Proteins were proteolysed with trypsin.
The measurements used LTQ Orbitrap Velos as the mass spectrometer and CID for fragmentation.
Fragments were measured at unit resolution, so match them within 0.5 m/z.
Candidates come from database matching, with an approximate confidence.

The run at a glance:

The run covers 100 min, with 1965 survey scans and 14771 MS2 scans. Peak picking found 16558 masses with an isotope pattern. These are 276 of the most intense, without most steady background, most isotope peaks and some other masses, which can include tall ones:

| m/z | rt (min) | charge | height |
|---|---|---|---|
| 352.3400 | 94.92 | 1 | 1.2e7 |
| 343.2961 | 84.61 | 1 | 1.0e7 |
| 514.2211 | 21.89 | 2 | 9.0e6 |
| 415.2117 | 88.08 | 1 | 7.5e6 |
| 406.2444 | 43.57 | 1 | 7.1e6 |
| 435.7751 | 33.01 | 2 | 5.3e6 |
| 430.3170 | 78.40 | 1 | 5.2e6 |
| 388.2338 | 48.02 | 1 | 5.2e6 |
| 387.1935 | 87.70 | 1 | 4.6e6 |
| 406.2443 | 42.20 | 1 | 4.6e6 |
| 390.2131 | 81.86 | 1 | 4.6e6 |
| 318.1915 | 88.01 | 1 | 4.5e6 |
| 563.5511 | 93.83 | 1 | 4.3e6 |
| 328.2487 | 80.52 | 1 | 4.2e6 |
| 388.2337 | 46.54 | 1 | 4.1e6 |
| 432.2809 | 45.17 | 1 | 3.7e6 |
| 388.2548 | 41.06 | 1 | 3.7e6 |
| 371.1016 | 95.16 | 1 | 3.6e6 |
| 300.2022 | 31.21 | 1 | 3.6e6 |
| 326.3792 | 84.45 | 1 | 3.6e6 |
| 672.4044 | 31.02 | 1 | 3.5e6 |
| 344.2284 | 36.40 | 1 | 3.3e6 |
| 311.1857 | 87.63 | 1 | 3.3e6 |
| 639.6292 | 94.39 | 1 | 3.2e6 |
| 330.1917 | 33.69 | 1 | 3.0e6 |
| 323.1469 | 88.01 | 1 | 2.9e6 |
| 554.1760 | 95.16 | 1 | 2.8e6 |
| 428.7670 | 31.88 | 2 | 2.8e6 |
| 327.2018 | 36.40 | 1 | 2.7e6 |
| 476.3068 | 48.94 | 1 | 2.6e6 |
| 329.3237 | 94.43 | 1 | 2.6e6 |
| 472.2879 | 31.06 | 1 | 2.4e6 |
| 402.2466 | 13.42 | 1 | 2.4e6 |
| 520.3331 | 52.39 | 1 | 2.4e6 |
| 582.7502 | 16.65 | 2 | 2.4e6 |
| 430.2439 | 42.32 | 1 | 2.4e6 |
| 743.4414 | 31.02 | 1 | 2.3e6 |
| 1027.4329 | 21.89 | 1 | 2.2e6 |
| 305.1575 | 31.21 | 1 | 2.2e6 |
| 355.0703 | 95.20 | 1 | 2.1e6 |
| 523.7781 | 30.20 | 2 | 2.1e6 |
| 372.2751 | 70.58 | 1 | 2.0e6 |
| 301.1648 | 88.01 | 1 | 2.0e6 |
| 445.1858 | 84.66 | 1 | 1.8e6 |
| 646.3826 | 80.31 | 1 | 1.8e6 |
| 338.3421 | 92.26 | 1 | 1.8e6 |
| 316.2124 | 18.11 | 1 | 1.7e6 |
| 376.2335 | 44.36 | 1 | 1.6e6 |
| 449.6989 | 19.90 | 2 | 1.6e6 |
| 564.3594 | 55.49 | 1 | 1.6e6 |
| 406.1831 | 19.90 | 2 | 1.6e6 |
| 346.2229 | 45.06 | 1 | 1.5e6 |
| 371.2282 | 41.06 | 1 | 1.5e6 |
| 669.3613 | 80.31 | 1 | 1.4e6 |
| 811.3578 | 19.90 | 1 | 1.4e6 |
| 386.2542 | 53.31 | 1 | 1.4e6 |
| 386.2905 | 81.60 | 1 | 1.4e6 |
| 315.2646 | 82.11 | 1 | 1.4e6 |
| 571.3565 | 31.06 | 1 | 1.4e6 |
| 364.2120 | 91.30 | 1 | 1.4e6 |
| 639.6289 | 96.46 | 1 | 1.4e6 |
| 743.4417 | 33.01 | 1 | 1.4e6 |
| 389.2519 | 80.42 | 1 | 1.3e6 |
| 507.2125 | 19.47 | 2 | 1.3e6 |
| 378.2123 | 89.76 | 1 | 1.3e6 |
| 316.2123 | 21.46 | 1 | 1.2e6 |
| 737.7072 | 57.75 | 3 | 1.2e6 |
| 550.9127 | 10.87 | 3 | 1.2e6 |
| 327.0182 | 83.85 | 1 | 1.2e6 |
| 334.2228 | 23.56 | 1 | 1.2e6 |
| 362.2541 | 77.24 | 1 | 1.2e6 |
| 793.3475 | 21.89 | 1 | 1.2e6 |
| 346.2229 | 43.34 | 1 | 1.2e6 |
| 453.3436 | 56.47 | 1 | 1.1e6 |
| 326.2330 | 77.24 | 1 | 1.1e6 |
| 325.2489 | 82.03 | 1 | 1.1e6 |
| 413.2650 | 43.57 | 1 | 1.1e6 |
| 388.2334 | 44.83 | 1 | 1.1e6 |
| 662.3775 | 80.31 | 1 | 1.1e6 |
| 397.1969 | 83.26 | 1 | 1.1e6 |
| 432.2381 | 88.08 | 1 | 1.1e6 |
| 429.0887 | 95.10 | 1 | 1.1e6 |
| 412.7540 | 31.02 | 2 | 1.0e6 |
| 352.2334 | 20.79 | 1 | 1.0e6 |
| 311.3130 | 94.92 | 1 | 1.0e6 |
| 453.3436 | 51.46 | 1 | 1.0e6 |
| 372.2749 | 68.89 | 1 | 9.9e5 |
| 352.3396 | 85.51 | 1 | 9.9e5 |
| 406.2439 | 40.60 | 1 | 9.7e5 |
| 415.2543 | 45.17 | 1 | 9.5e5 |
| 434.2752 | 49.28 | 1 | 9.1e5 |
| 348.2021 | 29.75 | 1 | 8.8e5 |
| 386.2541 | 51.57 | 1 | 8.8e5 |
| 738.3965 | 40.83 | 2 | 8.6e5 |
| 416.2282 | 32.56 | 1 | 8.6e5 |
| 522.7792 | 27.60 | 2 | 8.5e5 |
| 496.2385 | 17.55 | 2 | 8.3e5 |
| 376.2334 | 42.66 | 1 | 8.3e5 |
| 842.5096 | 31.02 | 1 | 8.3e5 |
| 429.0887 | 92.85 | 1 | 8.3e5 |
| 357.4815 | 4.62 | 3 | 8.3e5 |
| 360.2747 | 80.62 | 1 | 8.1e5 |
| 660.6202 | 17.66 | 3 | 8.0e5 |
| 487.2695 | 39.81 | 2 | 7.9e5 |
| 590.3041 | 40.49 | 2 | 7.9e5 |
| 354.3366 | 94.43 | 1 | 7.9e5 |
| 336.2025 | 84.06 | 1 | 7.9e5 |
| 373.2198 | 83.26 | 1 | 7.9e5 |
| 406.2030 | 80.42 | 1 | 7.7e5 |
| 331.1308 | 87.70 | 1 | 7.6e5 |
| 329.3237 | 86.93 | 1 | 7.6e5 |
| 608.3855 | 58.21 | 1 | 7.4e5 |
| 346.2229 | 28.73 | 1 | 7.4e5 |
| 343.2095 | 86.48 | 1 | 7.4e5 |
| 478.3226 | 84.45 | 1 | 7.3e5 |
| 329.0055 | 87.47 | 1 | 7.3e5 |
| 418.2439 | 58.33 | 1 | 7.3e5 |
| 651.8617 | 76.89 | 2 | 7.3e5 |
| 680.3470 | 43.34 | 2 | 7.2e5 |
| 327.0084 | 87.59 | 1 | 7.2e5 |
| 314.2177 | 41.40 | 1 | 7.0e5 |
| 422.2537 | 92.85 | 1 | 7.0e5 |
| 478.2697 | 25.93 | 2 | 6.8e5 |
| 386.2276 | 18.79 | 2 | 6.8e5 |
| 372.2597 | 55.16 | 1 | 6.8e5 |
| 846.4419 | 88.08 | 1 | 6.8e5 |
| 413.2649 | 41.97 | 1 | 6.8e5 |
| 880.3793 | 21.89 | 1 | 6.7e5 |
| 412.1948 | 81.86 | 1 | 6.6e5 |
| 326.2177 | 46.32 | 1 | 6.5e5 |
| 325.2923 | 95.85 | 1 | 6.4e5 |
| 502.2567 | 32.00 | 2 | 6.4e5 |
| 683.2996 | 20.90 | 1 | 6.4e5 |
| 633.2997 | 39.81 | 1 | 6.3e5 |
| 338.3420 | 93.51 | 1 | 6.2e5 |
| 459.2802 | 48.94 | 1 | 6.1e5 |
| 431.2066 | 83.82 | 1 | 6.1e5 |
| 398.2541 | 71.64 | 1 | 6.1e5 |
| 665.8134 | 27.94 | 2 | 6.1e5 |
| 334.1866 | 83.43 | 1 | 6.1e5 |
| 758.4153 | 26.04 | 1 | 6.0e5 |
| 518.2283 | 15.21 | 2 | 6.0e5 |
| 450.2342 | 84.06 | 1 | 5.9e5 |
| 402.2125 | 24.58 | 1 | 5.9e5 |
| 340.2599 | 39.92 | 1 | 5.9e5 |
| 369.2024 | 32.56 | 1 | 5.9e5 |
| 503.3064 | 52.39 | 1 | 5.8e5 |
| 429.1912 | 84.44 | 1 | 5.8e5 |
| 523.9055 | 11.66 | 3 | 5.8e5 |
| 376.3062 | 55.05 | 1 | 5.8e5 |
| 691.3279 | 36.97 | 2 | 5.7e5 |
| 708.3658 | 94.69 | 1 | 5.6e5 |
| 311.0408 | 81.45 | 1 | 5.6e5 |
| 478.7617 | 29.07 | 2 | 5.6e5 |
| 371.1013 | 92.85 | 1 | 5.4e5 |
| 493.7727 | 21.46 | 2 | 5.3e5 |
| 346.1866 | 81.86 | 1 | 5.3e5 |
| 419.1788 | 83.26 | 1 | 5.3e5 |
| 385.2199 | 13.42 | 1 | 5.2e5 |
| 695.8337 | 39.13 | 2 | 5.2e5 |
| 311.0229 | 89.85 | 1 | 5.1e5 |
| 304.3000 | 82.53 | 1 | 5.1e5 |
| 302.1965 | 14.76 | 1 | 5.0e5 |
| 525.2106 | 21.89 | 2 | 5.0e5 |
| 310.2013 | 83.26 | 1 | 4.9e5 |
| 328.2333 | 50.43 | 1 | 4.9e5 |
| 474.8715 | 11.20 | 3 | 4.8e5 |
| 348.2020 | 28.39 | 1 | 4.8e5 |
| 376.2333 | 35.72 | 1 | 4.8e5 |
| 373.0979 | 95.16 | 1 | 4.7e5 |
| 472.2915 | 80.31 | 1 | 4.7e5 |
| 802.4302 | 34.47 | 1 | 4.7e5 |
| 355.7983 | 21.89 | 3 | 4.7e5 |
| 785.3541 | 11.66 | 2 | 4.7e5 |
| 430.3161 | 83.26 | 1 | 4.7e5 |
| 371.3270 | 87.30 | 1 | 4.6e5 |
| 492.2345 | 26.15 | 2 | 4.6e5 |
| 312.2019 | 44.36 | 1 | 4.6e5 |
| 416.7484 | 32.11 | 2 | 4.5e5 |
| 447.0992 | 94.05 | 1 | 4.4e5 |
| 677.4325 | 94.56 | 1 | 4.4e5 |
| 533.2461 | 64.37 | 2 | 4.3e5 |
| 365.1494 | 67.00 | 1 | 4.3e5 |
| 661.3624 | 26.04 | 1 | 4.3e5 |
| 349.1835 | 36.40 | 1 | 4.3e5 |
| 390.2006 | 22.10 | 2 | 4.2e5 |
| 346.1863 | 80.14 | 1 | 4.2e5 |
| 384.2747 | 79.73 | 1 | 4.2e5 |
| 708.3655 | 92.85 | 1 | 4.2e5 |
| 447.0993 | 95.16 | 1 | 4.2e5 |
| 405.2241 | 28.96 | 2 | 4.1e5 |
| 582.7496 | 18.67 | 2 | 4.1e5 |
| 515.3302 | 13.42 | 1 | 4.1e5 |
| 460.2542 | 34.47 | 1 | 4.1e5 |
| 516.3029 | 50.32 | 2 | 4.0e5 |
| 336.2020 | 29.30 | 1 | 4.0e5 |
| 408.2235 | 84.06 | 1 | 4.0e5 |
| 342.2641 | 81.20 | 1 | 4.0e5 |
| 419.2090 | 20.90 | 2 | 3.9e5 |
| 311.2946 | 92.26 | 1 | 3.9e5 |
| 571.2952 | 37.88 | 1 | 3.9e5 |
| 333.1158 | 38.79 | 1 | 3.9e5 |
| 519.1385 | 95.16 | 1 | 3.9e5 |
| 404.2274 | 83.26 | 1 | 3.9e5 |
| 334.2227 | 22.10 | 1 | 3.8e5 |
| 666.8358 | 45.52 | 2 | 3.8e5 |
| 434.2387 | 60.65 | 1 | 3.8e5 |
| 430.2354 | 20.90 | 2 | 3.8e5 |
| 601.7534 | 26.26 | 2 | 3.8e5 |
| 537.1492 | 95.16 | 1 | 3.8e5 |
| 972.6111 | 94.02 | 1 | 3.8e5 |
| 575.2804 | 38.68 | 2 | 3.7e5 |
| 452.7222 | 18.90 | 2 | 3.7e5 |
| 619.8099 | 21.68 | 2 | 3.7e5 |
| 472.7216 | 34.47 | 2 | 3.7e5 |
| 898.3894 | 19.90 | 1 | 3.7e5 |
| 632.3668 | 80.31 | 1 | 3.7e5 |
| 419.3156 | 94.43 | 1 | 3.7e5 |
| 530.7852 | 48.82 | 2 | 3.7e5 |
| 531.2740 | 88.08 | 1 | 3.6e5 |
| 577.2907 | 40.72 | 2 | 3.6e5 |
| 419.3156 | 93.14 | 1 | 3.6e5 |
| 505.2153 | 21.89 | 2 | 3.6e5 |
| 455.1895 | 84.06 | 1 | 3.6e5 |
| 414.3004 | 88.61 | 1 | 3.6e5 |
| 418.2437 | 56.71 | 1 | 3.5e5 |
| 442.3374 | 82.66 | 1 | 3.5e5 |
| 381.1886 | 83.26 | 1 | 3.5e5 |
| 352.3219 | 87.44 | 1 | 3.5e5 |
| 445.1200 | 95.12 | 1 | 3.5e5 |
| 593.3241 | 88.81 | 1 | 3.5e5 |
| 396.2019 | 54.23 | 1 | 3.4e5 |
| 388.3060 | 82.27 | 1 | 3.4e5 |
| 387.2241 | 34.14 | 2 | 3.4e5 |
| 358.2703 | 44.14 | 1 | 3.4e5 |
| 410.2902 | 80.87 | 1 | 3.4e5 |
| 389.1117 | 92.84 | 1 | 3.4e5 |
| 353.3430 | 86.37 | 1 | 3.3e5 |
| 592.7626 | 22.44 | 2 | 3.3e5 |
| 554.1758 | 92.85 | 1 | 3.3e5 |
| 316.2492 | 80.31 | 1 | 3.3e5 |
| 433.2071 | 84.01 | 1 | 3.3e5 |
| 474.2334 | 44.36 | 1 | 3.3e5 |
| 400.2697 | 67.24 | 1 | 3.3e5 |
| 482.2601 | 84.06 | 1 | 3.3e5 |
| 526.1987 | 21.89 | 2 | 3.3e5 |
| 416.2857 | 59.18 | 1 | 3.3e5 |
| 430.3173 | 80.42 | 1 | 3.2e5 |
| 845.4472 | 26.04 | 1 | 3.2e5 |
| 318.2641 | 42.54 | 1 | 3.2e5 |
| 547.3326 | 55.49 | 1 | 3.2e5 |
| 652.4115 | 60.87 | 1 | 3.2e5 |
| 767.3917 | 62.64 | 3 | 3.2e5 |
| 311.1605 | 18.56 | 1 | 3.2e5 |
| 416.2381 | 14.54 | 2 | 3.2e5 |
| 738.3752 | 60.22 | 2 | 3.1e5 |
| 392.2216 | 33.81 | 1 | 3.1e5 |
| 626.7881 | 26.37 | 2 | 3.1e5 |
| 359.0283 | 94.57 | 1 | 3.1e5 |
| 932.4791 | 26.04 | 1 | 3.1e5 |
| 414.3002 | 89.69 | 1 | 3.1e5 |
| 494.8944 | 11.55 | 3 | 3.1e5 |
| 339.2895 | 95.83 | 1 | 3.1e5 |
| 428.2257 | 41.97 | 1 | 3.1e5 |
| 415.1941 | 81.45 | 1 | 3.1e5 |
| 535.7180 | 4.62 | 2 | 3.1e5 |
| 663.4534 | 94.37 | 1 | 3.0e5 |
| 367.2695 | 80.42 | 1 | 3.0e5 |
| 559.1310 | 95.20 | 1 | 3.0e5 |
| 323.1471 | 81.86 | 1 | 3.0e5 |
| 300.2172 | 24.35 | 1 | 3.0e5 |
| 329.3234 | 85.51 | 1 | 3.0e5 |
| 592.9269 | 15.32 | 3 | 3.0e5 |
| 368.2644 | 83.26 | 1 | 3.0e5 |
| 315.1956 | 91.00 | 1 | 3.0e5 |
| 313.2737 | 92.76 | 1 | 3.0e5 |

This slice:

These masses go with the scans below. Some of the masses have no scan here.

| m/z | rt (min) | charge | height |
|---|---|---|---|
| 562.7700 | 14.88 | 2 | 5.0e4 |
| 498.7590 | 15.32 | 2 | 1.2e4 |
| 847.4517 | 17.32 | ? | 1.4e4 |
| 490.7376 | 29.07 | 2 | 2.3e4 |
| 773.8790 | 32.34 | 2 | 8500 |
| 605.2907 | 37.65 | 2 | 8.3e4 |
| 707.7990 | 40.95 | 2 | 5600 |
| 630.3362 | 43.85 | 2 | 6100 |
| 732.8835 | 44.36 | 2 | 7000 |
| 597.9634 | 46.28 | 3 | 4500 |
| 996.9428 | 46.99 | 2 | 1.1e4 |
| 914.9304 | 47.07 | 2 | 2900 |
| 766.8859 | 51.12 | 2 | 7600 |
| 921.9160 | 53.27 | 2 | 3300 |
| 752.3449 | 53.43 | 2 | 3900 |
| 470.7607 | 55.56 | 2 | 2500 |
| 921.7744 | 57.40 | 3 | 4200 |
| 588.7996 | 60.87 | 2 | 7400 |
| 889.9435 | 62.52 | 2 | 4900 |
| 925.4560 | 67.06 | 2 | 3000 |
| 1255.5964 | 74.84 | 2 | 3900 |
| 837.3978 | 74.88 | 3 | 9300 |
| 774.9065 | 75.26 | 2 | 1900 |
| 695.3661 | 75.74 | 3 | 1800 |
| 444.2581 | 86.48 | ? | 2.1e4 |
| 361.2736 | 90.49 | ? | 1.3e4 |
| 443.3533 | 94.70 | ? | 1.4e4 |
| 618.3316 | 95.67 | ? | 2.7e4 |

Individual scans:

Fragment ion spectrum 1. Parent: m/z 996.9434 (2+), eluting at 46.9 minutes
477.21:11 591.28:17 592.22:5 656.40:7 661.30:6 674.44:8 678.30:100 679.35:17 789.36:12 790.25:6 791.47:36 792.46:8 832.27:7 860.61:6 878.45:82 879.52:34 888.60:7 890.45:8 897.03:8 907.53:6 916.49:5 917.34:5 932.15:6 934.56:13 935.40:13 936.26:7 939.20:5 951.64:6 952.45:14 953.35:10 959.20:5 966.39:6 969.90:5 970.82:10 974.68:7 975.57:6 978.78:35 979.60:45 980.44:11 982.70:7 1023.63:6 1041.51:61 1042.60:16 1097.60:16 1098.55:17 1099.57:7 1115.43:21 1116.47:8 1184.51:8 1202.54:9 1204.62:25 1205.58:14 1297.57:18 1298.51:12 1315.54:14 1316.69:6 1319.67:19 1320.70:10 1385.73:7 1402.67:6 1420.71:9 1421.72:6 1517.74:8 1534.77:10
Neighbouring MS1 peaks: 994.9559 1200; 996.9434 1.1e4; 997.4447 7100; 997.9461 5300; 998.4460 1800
Best hit: SLEENTDYYSLSNTNSR 99%
Matched peaks:
y4: 477.21
y5: 591.28
y5 iso1: 592.22
b6-H2O: 656.40
y6-NH3: 661.30
b6: 674.44
y6: 678.30
y6 iso1: 679.35
b7: 789.36
b7 iso1: 790.25
y7: 791.47
y7 iso1: 792.46
y8: 878.45
y8 iso1: 879.52
y15 2+: 897.03
b8: 952.45
b8 iso1: 953.35
y9-H2O: 1023.63
y9: 1041.51
y9 iso1: 1042.60
b9: 1115.43
b9 iso1: 1116.47
b10-H2O: 1184.51
b10: 1202.54
y10: 1204.62
y10 iso1: 1205.58
b11-H2O: 1297.57
b11: 1315.54
b11 iso1: 1316.69
y11: 1319.67
y11 iso1: 1320.70
b12-NH3: 1385.73
y12: 1420.71
y12 iso1: 1421.72
y13-NH3: 1517.74
y13: 1534.77

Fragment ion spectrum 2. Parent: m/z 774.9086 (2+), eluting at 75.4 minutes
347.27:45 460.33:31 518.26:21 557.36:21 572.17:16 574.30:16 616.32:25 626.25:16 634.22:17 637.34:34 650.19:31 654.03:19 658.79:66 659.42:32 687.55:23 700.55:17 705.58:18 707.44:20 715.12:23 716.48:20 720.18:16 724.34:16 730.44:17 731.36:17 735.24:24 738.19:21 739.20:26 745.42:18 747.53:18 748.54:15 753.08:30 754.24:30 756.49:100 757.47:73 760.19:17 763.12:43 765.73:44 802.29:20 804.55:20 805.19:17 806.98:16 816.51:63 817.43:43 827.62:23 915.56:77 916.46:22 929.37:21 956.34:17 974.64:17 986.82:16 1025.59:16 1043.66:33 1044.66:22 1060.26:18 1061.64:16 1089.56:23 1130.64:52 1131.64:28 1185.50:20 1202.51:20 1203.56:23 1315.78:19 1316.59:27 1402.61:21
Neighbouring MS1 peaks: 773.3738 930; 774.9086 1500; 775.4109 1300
Best hit: MTWSQVENLILSK 99%
Matched peaks:
y3: 347.27
y4: 460.33
b5-H2O: 616.32
b5: 634.22
y11 2+: 658.79
y6: 687.55
precursor-H2O 2+: 765.73
y7: 816.51
y8: 915.56
y8 iso1: 916.46
y9-H2O: 1025.59
y9: 1043.66
y9 iso1: 1044.66
b9: 1089.56
y10: 1130.64
y10 iso1: 1131.64
b10-NH3: 1185.50
b10: 1202.51
b11: 1315.78
b12: 1402.61

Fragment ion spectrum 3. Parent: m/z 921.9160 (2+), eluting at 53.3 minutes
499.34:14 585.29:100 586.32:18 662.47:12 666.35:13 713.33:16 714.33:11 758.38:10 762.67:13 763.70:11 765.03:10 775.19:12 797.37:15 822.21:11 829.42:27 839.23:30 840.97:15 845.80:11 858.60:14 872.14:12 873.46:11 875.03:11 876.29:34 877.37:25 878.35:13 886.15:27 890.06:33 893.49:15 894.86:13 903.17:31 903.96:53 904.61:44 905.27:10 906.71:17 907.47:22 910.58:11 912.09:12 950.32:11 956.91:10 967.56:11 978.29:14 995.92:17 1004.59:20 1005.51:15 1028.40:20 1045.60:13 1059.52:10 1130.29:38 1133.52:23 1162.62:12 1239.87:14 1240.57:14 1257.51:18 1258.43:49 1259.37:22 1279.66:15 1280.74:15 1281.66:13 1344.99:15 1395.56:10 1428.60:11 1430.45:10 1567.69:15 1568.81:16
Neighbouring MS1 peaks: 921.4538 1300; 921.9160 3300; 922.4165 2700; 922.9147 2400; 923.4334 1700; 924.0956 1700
Best hit: GDDQM[Oxidation]FEQYQPLVEK 99%
Matched peaks:
y5: 585.29
y5 iso1: 586.32
y6: 713.33
b7-NH3: 822.21
b7: 839.23
y7: 876.29
y7 iso1: 877.37
y14 2+: 893.49
b8-NH3: 950.32
y8: 1004.59
y8 iso1: 1005.51
b9: 1130.29
y9: 1133.52
b10: 1258.43
b10 iso1: 1259.37
y10: 1280.74
y10 iso1: 1281.66
b13: 1567.69
b13 iso1: 1568.81

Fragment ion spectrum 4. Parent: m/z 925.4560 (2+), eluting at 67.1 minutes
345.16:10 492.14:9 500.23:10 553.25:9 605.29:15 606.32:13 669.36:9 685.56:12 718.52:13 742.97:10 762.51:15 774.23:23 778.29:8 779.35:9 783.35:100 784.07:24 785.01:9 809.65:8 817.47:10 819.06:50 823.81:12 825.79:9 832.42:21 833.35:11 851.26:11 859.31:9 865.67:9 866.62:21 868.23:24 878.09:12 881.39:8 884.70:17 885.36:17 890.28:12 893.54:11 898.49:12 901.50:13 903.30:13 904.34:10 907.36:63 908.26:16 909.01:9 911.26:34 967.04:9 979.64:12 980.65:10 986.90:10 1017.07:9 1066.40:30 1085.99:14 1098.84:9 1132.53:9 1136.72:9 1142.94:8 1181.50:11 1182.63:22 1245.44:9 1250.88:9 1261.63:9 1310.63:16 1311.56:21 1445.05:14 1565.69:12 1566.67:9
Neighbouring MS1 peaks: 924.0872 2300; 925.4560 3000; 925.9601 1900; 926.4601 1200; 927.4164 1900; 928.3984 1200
Best hit: VNAPSAQ[Deamidated]DSFNILM[Oxidation]GIR 98%
Matched peaks:
y3: 345.16
y4: 492.14
y5: 605.29
b7: 669.36
y6: 718.52
y14 2+: 783.35
y15 2+: 819.06
y7: 832.42
y7 iso1: 833.35
y8: 979.64
y9: 1066.40
b11: 1132.53
y10: 1181.50
b12: 1245.44
y11: 1310.63
y14: 1565.69
y14 iso1: 1566.67

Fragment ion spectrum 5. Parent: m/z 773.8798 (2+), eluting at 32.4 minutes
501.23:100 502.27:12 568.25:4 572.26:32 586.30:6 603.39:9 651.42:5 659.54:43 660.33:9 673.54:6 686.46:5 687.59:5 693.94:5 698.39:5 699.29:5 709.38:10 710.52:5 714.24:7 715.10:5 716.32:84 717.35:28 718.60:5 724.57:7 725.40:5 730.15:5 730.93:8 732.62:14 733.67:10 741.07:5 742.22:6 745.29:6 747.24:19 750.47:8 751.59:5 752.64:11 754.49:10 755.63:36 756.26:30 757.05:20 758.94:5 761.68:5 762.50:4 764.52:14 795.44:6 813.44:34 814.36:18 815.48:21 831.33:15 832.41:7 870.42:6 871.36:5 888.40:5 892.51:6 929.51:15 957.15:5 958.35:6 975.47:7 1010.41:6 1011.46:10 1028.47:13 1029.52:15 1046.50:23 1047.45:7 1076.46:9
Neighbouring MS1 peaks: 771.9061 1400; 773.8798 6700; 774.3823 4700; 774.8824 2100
Best hit: EVLEM[Oxidation]NVGSAPQTR 99%
Matched peaks:
y4: 501.23
y4 iso1: 502.27
y5: 572.26
y11 2+: 603.39
y6: 659.54
y7-H2O: 698.39
y13 2+: 709.38
b6-H2O: 714.24
y7: 716.32
y7 iso1: 717.35
b7-H2O: 813.44
y8: 815.48
b7: 831.33
b7 iso1: 832.41
b8-H2O: 870.42
b8: 888.40
y9: 929.51
b9-NH3: 958.35
b9: 975.47
b10-H2O: 1028.47
b10-NH3: 1029.52
b10: 1046.50
b10 iso1: 1047.45
y10: 1076.46

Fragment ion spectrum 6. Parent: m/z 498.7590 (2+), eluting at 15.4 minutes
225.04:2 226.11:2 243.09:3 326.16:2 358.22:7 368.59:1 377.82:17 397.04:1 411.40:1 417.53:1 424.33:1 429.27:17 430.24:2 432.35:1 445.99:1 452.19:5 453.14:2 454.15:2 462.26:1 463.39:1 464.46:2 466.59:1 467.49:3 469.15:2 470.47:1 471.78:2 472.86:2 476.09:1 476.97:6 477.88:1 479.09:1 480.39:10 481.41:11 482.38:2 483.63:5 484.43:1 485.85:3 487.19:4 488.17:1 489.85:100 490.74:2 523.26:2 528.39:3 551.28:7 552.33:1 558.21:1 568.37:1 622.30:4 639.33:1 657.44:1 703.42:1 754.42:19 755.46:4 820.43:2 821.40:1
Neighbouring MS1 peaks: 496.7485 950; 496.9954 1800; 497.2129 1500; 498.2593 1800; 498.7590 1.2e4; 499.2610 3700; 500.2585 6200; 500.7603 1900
Best hit: QNPEVAPNK 98%
Matched peaks:
b2-NH3: 226.11
b2: 243.09
y3: 358.22
y7 2+: 377.82
y4: 429.27
y4 iso1: 430.24
b4-NH3: 452.19
b4-NH3 iso1: 453.14
precursor-H2O 2+: 489.85
y5: 528.39
b5-NH3: 551.28
b5-NH3 iso1: 552.33
b6-NH3: 622.30
y7: 754.42
y7 iso1: 755.46

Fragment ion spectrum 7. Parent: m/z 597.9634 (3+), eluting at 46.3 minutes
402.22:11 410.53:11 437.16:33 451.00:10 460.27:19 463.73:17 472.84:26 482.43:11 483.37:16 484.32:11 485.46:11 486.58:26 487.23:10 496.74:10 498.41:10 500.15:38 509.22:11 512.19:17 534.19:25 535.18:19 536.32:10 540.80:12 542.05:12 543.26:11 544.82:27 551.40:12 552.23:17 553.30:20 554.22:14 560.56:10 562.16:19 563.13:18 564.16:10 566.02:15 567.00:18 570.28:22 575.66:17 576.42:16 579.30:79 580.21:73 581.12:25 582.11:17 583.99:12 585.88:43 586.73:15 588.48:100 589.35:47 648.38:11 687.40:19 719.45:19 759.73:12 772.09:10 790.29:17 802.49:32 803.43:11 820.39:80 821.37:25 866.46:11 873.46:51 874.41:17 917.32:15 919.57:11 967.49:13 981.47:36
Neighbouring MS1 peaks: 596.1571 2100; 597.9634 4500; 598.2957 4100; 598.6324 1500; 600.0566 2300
Best hit: KGVN[Deamidated]STVDAVN[Deamidated]GTWDVK 90%
Matched peaks:
b9 2+: 437.16
y8 2+: 460.27
y10 2+: 553.30
b6-H2O: 570.28
y5: 648.38
b7: 687.40
b8: 802.49
y7: 820.39
y7 iso1: 821.37
b9: 873.46
b9 iso1: 874.41
y8: 919.57

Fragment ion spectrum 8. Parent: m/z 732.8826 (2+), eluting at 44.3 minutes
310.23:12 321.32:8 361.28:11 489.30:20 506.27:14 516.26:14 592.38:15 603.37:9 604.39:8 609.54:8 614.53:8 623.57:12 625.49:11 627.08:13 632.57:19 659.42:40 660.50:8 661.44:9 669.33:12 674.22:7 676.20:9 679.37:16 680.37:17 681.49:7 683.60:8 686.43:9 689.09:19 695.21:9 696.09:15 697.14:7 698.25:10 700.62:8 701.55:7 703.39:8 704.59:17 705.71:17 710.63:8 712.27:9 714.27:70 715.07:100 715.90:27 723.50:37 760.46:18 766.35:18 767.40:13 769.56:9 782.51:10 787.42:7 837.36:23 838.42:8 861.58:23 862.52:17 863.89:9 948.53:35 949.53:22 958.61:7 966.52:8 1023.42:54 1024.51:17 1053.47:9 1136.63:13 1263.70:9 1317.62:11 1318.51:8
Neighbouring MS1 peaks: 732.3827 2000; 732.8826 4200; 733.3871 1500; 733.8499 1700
Best hit: LTIIGEASSDGVSSK as its M+1 isotope 99%
Matched peaks:
b3-H2O: 310.23
y3: 321.32
y6: 592.38
y13 2+: 625.49
y7: 679.37
b7-H2O: 680.37
b7-H2O iso1: 681.49
precursor-H2O 2+: 723.50
y8: 766.35
y9: 837.36
y9 iso1: 838.42
y10: 966.52
y11: 1023.42
y11 iso1: 1024.51
y12: 1136.63
b14: 1317.62
b14 iso1: 1318.51

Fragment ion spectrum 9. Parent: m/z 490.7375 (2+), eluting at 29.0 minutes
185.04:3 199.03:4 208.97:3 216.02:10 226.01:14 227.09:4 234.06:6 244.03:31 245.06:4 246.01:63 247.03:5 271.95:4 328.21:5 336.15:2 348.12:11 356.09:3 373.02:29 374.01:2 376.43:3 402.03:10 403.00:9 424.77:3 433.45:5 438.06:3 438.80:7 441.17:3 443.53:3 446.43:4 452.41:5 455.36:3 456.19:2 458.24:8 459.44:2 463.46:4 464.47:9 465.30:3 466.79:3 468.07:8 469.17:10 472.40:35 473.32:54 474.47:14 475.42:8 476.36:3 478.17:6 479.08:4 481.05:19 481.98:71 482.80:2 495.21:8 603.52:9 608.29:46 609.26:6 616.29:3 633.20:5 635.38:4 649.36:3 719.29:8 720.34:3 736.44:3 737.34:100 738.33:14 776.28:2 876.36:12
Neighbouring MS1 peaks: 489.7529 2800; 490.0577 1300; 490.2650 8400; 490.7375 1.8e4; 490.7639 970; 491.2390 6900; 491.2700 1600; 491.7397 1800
Best hit: NEEIFNSK 95%
Matched peaks:
a2: 216.02
b2-H2O: 226.01
y2: 234.06
b2: 244.03
y3: 348.12
b3-NH3: 356.09
b3: 373.02
b3 iso1: 374.01
b4-H2O: 468.07
b4-NH3: 469.17
y4-NH3: 478.17
precursor-H2O 2+: 481.98
y4: 495.21
y5: 608.29
y5 iso1: 609.26
b5-NH3: 616.29
b5: 633.20
y6-H2O or a6: 719.29
y6: 737.34
y6 iso1: 738.33

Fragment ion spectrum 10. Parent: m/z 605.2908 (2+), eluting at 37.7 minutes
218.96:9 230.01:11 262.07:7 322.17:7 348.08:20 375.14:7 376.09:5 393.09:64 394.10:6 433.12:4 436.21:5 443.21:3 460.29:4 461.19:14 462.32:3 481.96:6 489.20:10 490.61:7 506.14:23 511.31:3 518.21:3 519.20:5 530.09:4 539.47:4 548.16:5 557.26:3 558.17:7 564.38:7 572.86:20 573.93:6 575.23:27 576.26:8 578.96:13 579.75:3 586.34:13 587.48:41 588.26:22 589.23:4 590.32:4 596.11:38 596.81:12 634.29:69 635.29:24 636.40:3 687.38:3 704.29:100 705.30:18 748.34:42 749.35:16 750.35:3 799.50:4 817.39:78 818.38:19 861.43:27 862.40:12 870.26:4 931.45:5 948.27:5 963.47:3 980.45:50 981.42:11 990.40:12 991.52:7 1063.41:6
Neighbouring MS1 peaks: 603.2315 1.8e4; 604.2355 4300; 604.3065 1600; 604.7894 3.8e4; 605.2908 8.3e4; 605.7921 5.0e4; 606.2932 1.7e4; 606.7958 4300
Best hit: NDYLTNNIDK 99%
Matched peaks:
b2: 230.01
y2: 262.07
b3: 393.09
b3 iso1: 394.10
y4 or b4-NH3: 489.20
b4: 506.14
precursor-H2O 2+: 596.11
y6-NH3: 687.38
y6: 704.29
y6 iso1: 705.30
y7: 817.39
y7 iso1: 818.38
b8-NH3: 931.45
b8: 948.27
y8-NH3: 963.47
y8: 980.45
y8 iso1: 981.42
b9: 1063.41

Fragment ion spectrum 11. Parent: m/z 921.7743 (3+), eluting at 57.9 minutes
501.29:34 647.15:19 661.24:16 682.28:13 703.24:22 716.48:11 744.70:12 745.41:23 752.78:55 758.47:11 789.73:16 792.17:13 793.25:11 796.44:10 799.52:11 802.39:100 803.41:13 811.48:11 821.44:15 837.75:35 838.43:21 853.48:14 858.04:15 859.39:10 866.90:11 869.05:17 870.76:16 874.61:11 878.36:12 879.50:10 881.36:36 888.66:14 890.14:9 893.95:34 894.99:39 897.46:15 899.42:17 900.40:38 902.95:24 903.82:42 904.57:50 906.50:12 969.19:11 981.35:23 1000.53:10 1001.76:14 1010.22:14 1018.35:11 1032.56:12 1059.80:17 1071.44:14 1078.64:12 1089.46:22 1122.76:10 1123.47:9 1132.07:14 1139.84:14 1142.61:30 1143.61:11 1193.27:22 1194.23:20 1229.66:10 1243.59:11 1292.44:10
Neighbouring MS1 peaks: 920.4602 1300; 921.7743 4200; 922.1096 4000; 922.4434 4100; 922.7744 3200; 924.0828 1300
Best hit: N[Deamidated]MITGAAQ[Deamidated]M[Oxidation]DGAILVVASTDGPMPQTR 40%
Matched peaks:
y4: 501.29
b14 2+: 703.24
b15 2+: 752.78
b16 2+: 802.39
b17 2+: 837.75
b18 2+: 881.36
y10-H2O: 1071.44
y10: 1089.46
b23 2+: 1132.07
b13: 1292.44

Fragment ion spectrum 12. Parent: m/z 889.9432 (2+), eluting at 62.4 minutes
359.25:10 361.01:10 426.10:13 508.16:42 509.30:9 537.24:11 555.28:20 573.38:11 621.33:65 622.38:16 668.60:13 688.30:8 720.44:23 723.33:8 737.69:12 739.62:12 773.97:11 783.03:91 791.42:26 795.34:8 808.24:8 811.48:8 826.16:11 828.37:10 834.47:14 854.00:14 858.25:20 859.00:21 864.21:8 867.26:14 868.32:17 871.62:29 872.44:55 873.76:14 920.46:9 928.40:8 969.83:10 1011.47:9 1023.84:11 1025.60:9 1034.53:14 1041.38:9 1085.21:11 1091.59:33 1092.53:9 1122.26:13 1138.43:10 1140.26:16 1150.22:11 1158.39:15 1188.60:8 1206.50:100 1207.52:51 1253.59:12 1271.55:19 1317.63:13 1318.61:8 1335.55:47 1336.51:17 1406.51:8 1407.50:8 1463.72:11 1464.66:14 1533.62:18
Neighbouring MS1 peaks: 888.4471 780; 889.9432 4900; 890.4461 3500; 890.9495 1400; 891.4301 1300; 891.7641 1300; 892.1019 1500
Best hit: TLTGAEN[Deamidated]GNEAVIFDVK 99%
Matched peaks:
y3: 361.01
b5-H2O: 426.10
y4: 508.16
y4 iso1: 509.30
b6-H2O: 555.28
y5: 621.33
y5 iso1: 622.38
b7: 688.30
y6: 720.44
y15 2+: 783.03
y7: 791.42
y8: 920.46
y9: 1034.53
b11-H2O: 1041.38
y10: 1091.59
y10 iso1: 1092.53
b12: 1158.39
y11-H2O: 1188.60
y11: 1206.50
y11 iso1: 1207.52
b13-H2O: 1253.59
b13: 1271.55
y12: 1335.55
y12 iso1: 1336.51
y13: 1406.51
y13 iso1: 1407.50
y14: 1463.72
b15: 1533.62

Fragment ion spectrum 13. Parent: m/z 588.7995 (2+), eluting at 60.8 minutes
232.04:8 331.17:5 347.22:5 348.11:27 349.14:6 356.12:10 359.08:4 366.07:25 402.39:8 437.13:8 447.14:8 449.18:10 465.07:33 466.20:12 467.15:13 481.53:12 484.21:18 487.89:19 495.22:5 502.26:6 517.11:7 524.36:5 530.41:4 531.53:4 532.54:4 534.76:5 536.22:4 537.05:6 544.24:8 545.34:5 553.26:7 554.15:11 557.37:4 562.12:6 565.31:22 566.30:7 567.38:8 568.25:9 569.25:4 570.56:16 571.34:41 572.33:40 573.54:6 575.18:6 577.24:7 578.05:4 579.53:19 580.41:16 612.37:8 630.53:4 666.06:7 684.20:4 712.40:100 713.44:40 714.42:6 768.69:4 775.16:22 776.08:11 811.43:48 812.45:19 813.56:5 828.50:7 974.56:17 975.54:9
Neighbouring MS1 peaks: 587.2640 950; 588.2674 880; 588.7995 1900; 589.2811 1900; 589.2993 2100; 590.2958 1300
Best hit: DSYVFYAIAK 99%
Matched peaks:
y3: 331.17
b3-H2O: 348.11
b3: 366.07
a4: 437.13
b4-H2O: 447.14
b4: 465.07
b4 iso1: 466.20
y8 2+: 487.89
y5: 565.31
y5 iso1: 566.30
b5: 612.37
y6: 712.40
y6 iso1: 713.44
b6: 775.16
b6 iso1: 776.08
y7: 811.43
y7 iso1: 812.45
y8: 974.56
y8 iso1: 975.54

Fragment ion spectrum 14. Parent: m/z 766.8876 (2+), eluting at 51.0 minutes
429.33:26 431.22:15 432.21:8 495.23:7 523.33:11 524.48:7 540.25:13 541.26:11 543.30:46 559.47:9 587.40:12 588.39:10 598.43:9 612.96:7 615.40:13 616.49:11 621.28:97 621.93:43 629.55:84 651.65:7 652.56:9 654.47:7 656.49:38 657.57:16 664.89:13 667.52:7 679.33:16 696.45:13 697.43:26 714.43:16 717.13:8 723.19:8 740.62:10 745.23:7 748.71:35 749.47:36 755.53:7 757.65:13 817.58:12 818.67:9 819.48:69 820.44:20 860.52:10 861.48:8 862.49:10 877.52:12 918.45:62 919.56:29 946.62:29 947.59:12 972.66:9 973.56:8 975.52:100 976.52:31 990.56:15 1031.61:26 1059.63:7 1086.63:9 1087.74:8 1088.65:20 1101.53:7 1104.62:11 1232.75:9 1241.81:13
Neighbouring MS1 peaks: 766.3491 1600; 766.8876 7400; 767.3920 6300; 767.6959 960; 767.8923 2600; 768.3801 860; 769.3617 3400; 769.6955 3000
Best hit: DNAGSIGVYINPANK 99%
Matched peaks:
y4: 429.33
b6-H2O: 540.25
y5: 543.30
b7: 615.40
y13 2+: 652.56
y6: 656.49
y6 iso1: 657.57
b8-H2O: 696.45
b8-NH3: 697.43
b8: 714.43
y7: 819.48
y7 iso1: 820.44
b9-NH3: 860.52
b9: 877.52
y8: 918.45
y8 iso1: 919.56
y9: 975.52
y9 iso1: 976.52
b10: 990.56
b11-H2O: 1086.63
y10: 1088.65
b11: 1104.62
y12: 1232.75

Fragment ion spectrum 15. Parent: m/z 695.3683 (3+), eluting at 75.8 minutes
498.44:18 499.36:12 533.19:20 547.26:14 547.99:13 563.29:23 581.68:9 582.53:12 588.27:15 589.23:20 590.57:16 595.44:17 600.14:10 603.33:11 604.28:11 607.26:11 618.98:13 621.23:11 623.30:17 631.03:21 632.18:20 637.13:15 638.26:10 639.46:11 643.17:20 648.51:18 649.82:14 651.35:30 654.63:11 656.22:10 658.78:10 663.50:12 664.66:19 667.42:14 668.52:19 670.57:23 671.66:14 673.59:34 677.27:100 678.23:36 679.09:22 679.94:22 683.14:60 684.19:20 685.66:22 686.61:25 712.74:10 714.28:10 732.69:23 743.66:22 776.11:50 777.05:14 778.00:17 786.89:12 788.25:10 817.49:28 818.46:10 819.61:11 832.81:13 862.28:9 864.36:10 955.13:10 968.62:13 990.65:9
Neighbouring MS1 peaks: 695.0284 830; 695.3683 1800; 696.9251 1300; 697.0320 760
Best hit: AANYLSVGTLYLM[Oxidation]GDPLLR as its M+1 isotope 99%
Matched peaks:
y4: 498.44
b5: 533.19
y11 2+: 654.63
y6: 670.57
y12 2+: 683.14
y13 2+: 732.69
y14 2+: 776.11
y7: 817.49
y7 iso1: 818.46
b18 2+: 955.13
b10: 990.65

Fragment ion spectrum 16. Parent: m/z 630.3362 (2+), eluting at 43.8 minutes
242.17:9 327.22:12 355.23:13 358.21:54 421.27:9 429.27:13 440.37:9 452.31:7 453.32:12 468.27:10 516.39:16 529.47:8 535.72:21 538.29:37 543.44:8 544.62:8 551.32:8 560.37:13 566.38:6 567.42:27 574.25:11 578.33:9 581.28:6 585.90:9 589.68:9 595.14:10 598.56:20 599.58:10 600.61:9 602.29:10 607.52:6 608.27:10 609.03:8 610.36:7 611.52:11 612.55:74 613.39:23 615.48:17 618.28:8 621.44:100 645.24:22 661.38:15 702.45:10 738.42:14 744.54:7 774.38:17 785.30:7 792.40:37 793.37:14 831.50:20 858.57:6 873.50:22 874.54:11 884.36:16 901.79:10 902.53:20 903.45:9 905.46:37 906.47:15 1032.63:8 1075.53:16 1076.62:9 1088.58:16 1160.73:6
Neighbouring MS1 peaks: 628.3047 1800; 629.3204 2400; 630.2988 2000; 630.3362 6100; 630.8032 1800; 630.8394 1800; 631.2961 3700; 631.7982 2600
Best hit: ALGLLM[Oxidation]ESAPGGK 99%
Matched peaks:
b3: 242.17
a4: 327.22
b4: 355.23
y4: 358.21
y5: 429.27
a5: 440.37
y9 2+: 453.32
b5: 468.27
y6: 516.39
y11-H2O 2+: 529.47
y11 2+: 538.29
y12 2+: 595.14
b6: 615.48
precursor-H2O 2+: 621.44
y7: 645.24
b7: 744.54
y8-H2O: 774.38
y8: 792.40
y8 iso1: 793.37
b8: 831.50
b9: 902.53
b9 iso1: 903.45
y9: 905.46
y9 iso1: 906.47
y11: 1075.53
y11 iso1: 1076.62

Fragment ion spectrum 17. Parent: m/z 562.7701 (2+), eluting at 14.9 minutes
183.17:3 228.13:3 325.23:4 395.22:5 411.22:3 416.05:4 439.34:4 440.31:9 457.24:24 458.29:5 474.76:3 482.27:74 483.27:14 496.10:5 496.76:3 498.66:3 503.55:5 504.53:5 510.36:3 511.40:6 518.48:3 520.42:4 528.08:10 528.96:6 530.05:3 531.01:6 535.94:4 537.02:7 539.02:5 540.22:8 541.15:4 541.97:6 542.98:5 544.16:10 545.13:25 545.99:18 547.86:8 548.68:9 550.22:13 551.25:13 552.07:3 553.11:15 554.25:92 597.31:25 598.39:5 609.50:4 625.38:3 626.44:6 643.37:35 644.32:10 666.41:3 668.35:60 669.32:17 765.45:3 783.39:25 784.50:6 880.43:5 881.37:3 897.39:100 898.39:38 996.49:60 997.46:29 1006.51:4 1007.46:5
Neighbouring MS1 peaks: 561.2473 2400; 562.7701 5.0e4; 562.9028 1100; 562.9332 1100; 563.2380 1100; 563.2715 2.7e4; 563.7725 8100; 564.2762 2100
Best hit: KVNDADSYGR 99%
Matched peaks:
b2: 228.13
b3-NH3: 325.23
y3: 395.22
b4-H2O: 439.34
b4-NH3 or y8-H2O 2+: 440.31
b4: 457.24
b4 iso1: 458.29
y4: 482.27
y4 iso1: 483.27
b5-H2O: 510.36
y5: 597.31
y5 iso1: 598.39
b6-H2O: 625.38
b6: 643.37
b6 iso1: 644.32
y6: 668.35
y6 iso1: 669.32
y7-H2O: 765.45
y7: 783.39
y7 iso1: 784.50
y8-NH3: 880.43
y8-NH3 iso1: 881.37
y8: 897.39
y8 iso1: 898.39
y9: 996.49
y9 iso1: 997.46

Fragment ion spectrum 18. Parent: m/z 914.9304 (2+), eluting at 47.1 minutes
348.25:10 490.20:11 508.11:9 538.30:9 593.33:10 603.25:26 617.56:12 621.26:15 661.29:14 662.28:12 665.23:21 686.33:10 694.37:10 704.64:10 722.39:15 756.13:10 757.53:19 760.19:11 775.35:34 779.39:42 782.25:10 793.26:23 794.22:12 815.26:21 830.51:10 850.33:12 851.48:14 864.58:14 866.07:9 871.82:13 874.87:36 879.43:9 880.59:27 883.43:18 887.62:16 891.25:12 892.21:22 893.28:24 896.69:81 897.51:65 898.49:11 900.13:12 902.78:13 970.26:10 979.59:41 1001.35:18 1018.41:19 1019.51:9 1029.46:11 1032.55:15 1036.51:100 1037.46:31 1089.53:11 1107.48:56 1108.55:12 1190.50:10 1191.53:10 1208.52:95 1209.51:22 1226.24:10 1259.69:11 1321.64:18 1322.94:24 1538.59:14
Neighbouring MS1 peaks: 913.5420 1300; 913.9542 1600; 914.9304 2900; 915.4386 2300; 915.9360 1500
Best hit: DGTAYITAGSLNSEGTGSK 99%
Matched peaks:
b5-H2O or y10 2+: 490.20
b5: 508.11
a6: 593.33
b6-H2O: 603.25
b6: 621.26
y14 2+: 661.29
y7: 665.23
a7: 694.37
b7: 722.39
b8-H2O: 775.35
y8: 779.39
b8: 793.26
b8 iso1: 794.22
b9: 850.33
y9: 892.21
y10: 979.59
y11-H2O: 1018.41
y11-H2O iso1: 1019.51
b11-H2O: 1032.55
y11: 1036.51
y11 iso1: 1037.46
y12-H2O: 1089.53
y12: 1107.48
y12 iso1: 1108.55
y13-H2O: 1190.50
y13: 1208.52
y13 iso1: 1209.51
y14: 1321.64
b16: 1538.59

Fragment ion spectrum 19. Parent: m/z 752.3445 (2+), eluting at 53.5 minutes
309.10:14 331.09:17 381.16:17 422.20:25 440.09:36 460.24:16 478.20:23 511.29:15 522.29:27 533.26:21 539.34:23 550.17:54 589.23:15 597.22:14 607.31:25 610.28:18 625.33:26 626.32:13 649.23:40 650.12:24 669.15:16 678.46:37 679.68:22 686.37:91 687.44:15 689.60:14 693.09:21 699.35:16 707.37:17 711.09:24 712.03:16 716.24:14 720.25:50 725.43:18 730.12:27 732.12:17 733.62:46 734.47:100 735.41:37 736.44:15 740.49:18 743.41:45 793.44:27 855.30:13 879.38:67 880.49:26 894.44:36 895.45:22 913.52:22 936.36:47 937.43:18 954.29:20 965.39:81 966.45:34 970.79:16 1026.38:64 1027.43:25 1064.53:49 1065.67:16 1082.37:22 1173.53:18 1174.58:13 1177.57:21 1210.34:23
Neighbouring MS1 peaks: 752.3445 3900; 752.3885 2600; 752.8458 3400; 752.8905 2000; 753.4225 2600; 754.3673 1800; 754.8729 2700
Best hit: SGAN[Deamidated]FFETVQQM[Oxidation]K 90%
Matched peaks:
b4: 331.09
y3: 422.20
y7 2+: 440.09
b5: 478.20
y4: 550.17
a6: 597.22
b6: 625.33
b6 iso1: 626.32
y5: 649.23
precursor-H2O 2+: 743.41
b8: 855.30
y7: 879.38
y7 iso1: 880.49
b9-H2O: 936.36
b9-H2O iso1: 937.43
b9: 954.29
y8: 1026.38
y8 iso1: 1027.43
b10: 1082.37
y9: 1173.53
y9 iso1: 1174.58
b11: 1210.34

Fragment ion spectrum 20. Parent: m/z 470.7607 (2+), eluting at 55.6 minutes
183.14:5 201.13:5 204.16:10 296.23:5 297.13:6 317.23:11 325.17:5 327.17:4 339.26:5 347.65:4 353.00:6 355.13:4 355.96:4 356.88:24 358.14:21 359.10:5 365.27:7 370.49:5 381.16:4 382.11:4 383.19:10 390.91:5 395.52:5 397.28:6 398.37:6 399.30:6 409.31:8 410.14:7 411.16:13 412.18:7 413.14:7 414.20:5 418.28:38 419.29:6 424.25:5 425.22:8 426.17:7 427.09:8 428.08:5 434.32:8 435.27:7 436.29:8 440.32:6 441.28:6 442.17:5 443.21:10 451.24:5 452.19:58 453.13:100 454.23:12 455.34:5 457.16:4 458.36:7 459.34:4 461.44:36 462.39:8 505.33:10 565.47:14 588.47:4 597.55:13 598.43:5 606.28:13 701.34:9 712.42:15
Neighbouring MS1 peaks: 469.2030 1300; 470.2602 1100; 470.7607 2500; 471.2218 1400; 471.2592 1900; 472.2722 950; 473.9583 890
Best hit: no peptide assigned

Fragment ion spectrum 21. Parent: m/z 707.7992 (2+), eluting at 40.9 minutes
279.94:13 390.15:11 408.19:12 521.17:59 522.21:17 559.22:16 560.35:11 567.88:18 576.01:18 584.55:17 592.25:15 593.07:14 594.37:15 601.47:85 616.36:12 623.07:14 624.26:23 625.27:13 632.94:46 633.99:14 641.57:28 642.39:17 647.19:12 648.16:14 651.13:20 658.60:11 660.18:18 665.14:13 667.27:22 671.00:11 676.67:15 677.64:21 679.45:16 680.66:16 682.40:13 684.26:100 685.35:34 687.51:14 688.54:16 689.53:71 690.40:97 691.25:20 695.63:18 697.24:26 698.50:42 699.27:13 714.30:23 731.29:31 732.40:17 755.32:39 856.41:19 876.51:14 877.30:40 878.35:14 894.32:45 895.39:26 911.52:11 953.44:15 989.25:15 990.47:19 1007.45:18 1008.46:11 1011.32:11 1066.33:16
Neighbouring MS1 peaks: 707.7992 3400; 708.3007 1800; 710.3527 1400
Best hit: DNSQNTAYLQM[Oxidation]N 99%
Matched peaks:
y2: 279.94
y3-H2O: 390.15
y3: 408.19
y4: 521.17
y4 iso1: 522.21
b5: 559.22
b6: 660.18
y5-NH3: 667.27
y5: 684.26
y5 iso1: 685.35
precursor-H2O 2+: 698.50
b7: 731.29
b7 iso1: 732.40
y6: 755.32
y7: 856.41
b8-NH3: 877.30
b8-NH3 iso1: 878.35
b8: 894.32
b8 iso1: 895.39
b9: 1007.45
b9 iso1: 1008.46

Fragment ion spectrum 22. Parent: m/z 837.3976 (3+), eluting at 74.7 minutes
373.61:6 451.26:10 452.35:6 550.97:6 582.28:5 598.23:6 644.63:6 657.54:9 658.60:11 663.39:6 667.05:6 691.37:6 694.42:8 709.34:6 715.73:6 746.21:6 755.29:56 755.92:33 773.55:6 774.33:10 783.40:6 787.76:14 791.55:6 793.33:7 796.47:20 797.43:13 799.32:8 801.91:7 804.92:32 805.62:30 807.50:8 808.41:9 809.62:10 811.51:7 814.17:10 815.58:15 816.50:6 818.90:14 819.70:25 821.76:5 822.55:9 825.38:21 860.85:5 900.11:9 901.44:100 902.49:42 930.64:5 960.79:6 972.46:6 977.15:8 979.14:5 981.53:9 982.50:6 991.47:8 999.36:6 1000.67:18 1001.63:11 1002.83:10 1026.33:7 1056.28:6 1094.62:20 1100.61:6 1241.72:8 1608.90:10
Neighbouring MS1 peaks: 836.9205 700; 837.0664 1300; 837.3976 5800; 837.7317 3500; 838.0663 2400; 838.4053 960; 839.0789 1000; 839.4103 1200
Best hit: TSDSQYDALITSNLVPM[Oxidation]YEAFK as its M+1 isotope 90%
Matched peaks:
y7 2+: 451.26
y5: 657.54
b14 2+: 755.29
b15 2+: 804.92
y14 2+: 821.76
y7: 901.44
y7 iso1: 902.49
b9: 981.53
y8: 1000.67
y8 iso1: 1001.63
b10: 1094.62
b15: 1608.90

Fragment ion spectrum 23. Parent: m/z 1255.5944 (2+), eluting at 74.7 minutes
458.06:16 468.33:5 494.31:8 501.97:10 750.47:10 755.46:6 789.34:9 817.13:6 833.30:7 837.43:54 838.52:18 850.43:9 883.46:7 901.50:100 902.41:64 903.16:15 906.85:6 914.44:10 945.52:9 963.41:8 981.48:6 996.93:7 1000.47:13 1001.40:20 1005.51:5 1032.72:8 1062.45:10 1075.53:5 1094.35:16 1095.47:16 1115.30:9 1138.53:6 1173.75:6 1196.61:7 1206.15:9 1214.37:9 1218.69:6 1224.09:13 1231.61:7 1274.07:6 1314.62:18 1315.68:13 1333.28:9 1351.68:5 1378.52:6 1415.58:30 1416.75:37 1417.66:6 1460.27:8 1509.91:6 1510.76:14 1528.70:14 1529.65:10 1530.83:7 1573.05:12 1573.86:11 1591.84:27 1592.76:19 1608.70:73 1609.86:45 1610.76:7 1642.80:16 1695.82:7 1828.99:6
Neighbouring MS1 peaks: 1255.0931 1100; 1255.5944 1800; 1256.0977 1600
Best hit: TSDSQYDALITSN[Deamidated]LVPM[Oxidation]YEAFK 60% / TSDSQYDALITSNLVPM[Oxidation]YEAFK as its M+1 isotope 30%
Either deamidation, or the instrument picked a heavier isotope.
Matched peaks (first sequence):
y4: 494.31
b8-H2O: 850.43
y7-H2O: 883.46
y7: 901.50
y7 iso1: 902.41
b9-H2O: 963.41
b9: 981.48
y8: 1000.47
y11: 1315.68
y12: 1416.75
y12 iso1: 1417.66
b14: 1510.76
b15-H2O: 1591.84
y14: 1642.80
y15-H2O: 1695.82
y16: 1828.99

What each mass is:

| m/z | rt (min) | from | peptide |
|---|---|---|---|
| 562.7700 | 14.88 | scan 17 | KVNDADSYGR |
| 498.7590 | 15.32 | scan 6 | QNPEVAPNK |
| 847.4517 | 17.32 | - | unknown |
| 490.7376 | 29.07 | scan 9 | NEEIFNSK |
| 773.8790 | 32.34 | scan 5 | EVLEM[Oxidation]NVGSAPQTR |
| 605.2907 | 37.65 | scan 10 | NDYLTNNIDK |
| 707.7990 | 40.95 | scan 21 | DNSQNTAYLQM[Oxidation]N |
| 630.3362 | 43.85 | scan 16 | ALGLLM[Oxidation]ESAPGGK |
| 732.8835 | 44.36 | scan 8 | LTIIGEASSDGVSSK as its M+1 isotope |
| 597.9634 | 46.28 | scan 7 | KGVN[Deamidated]STVDAVN[Deamidated]GTWDVK |
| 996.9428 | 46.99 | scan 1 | SLEENTDYYSLSNTNSR |
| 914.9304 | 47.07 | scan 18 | DGTAYITAGSLNSEGTGSK |
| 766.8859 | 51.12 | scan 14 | DNAGSIGVYINPANK |
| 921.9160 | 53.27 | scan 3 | GDDQM[Oxidation]FEQYQPLVEK |
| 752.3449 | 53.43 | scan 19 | SGAN[Deamidated]FFETVQQM[Oxidation]K |
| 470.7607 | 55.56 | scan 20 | unknown |
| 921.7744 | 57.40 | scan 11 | N[Deamidated]MITGAAQ[Deamidated]M[Oxidation]DGAILVVASTDGPMPQTR (only a guess) |
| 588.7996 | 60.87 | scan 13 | DSYVFYAIAK |
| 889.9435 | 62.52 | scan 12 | TLTGAEN[Deamidated]GNEAVIFDVK |
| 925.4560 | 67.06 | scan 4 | VNAPSAQ[Deamidated]DSFNILM[Oxidation]GIR |
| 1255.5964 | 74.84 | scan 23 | TSDSQYDALITSN[Deamidated]LVPM[Oxidation]YEAFK (uncertain) |
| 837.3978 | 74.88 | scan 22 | TSDSQYDALITSNLVPM[Oxidation]YEAFK as its M+1 isotope |
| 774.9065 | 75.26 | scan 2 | MTWSQVENLILSK |
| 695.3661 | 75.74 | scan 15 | AANYLSVGTLYLM[Oxidation]GDPLLR as its M+1 isotope |
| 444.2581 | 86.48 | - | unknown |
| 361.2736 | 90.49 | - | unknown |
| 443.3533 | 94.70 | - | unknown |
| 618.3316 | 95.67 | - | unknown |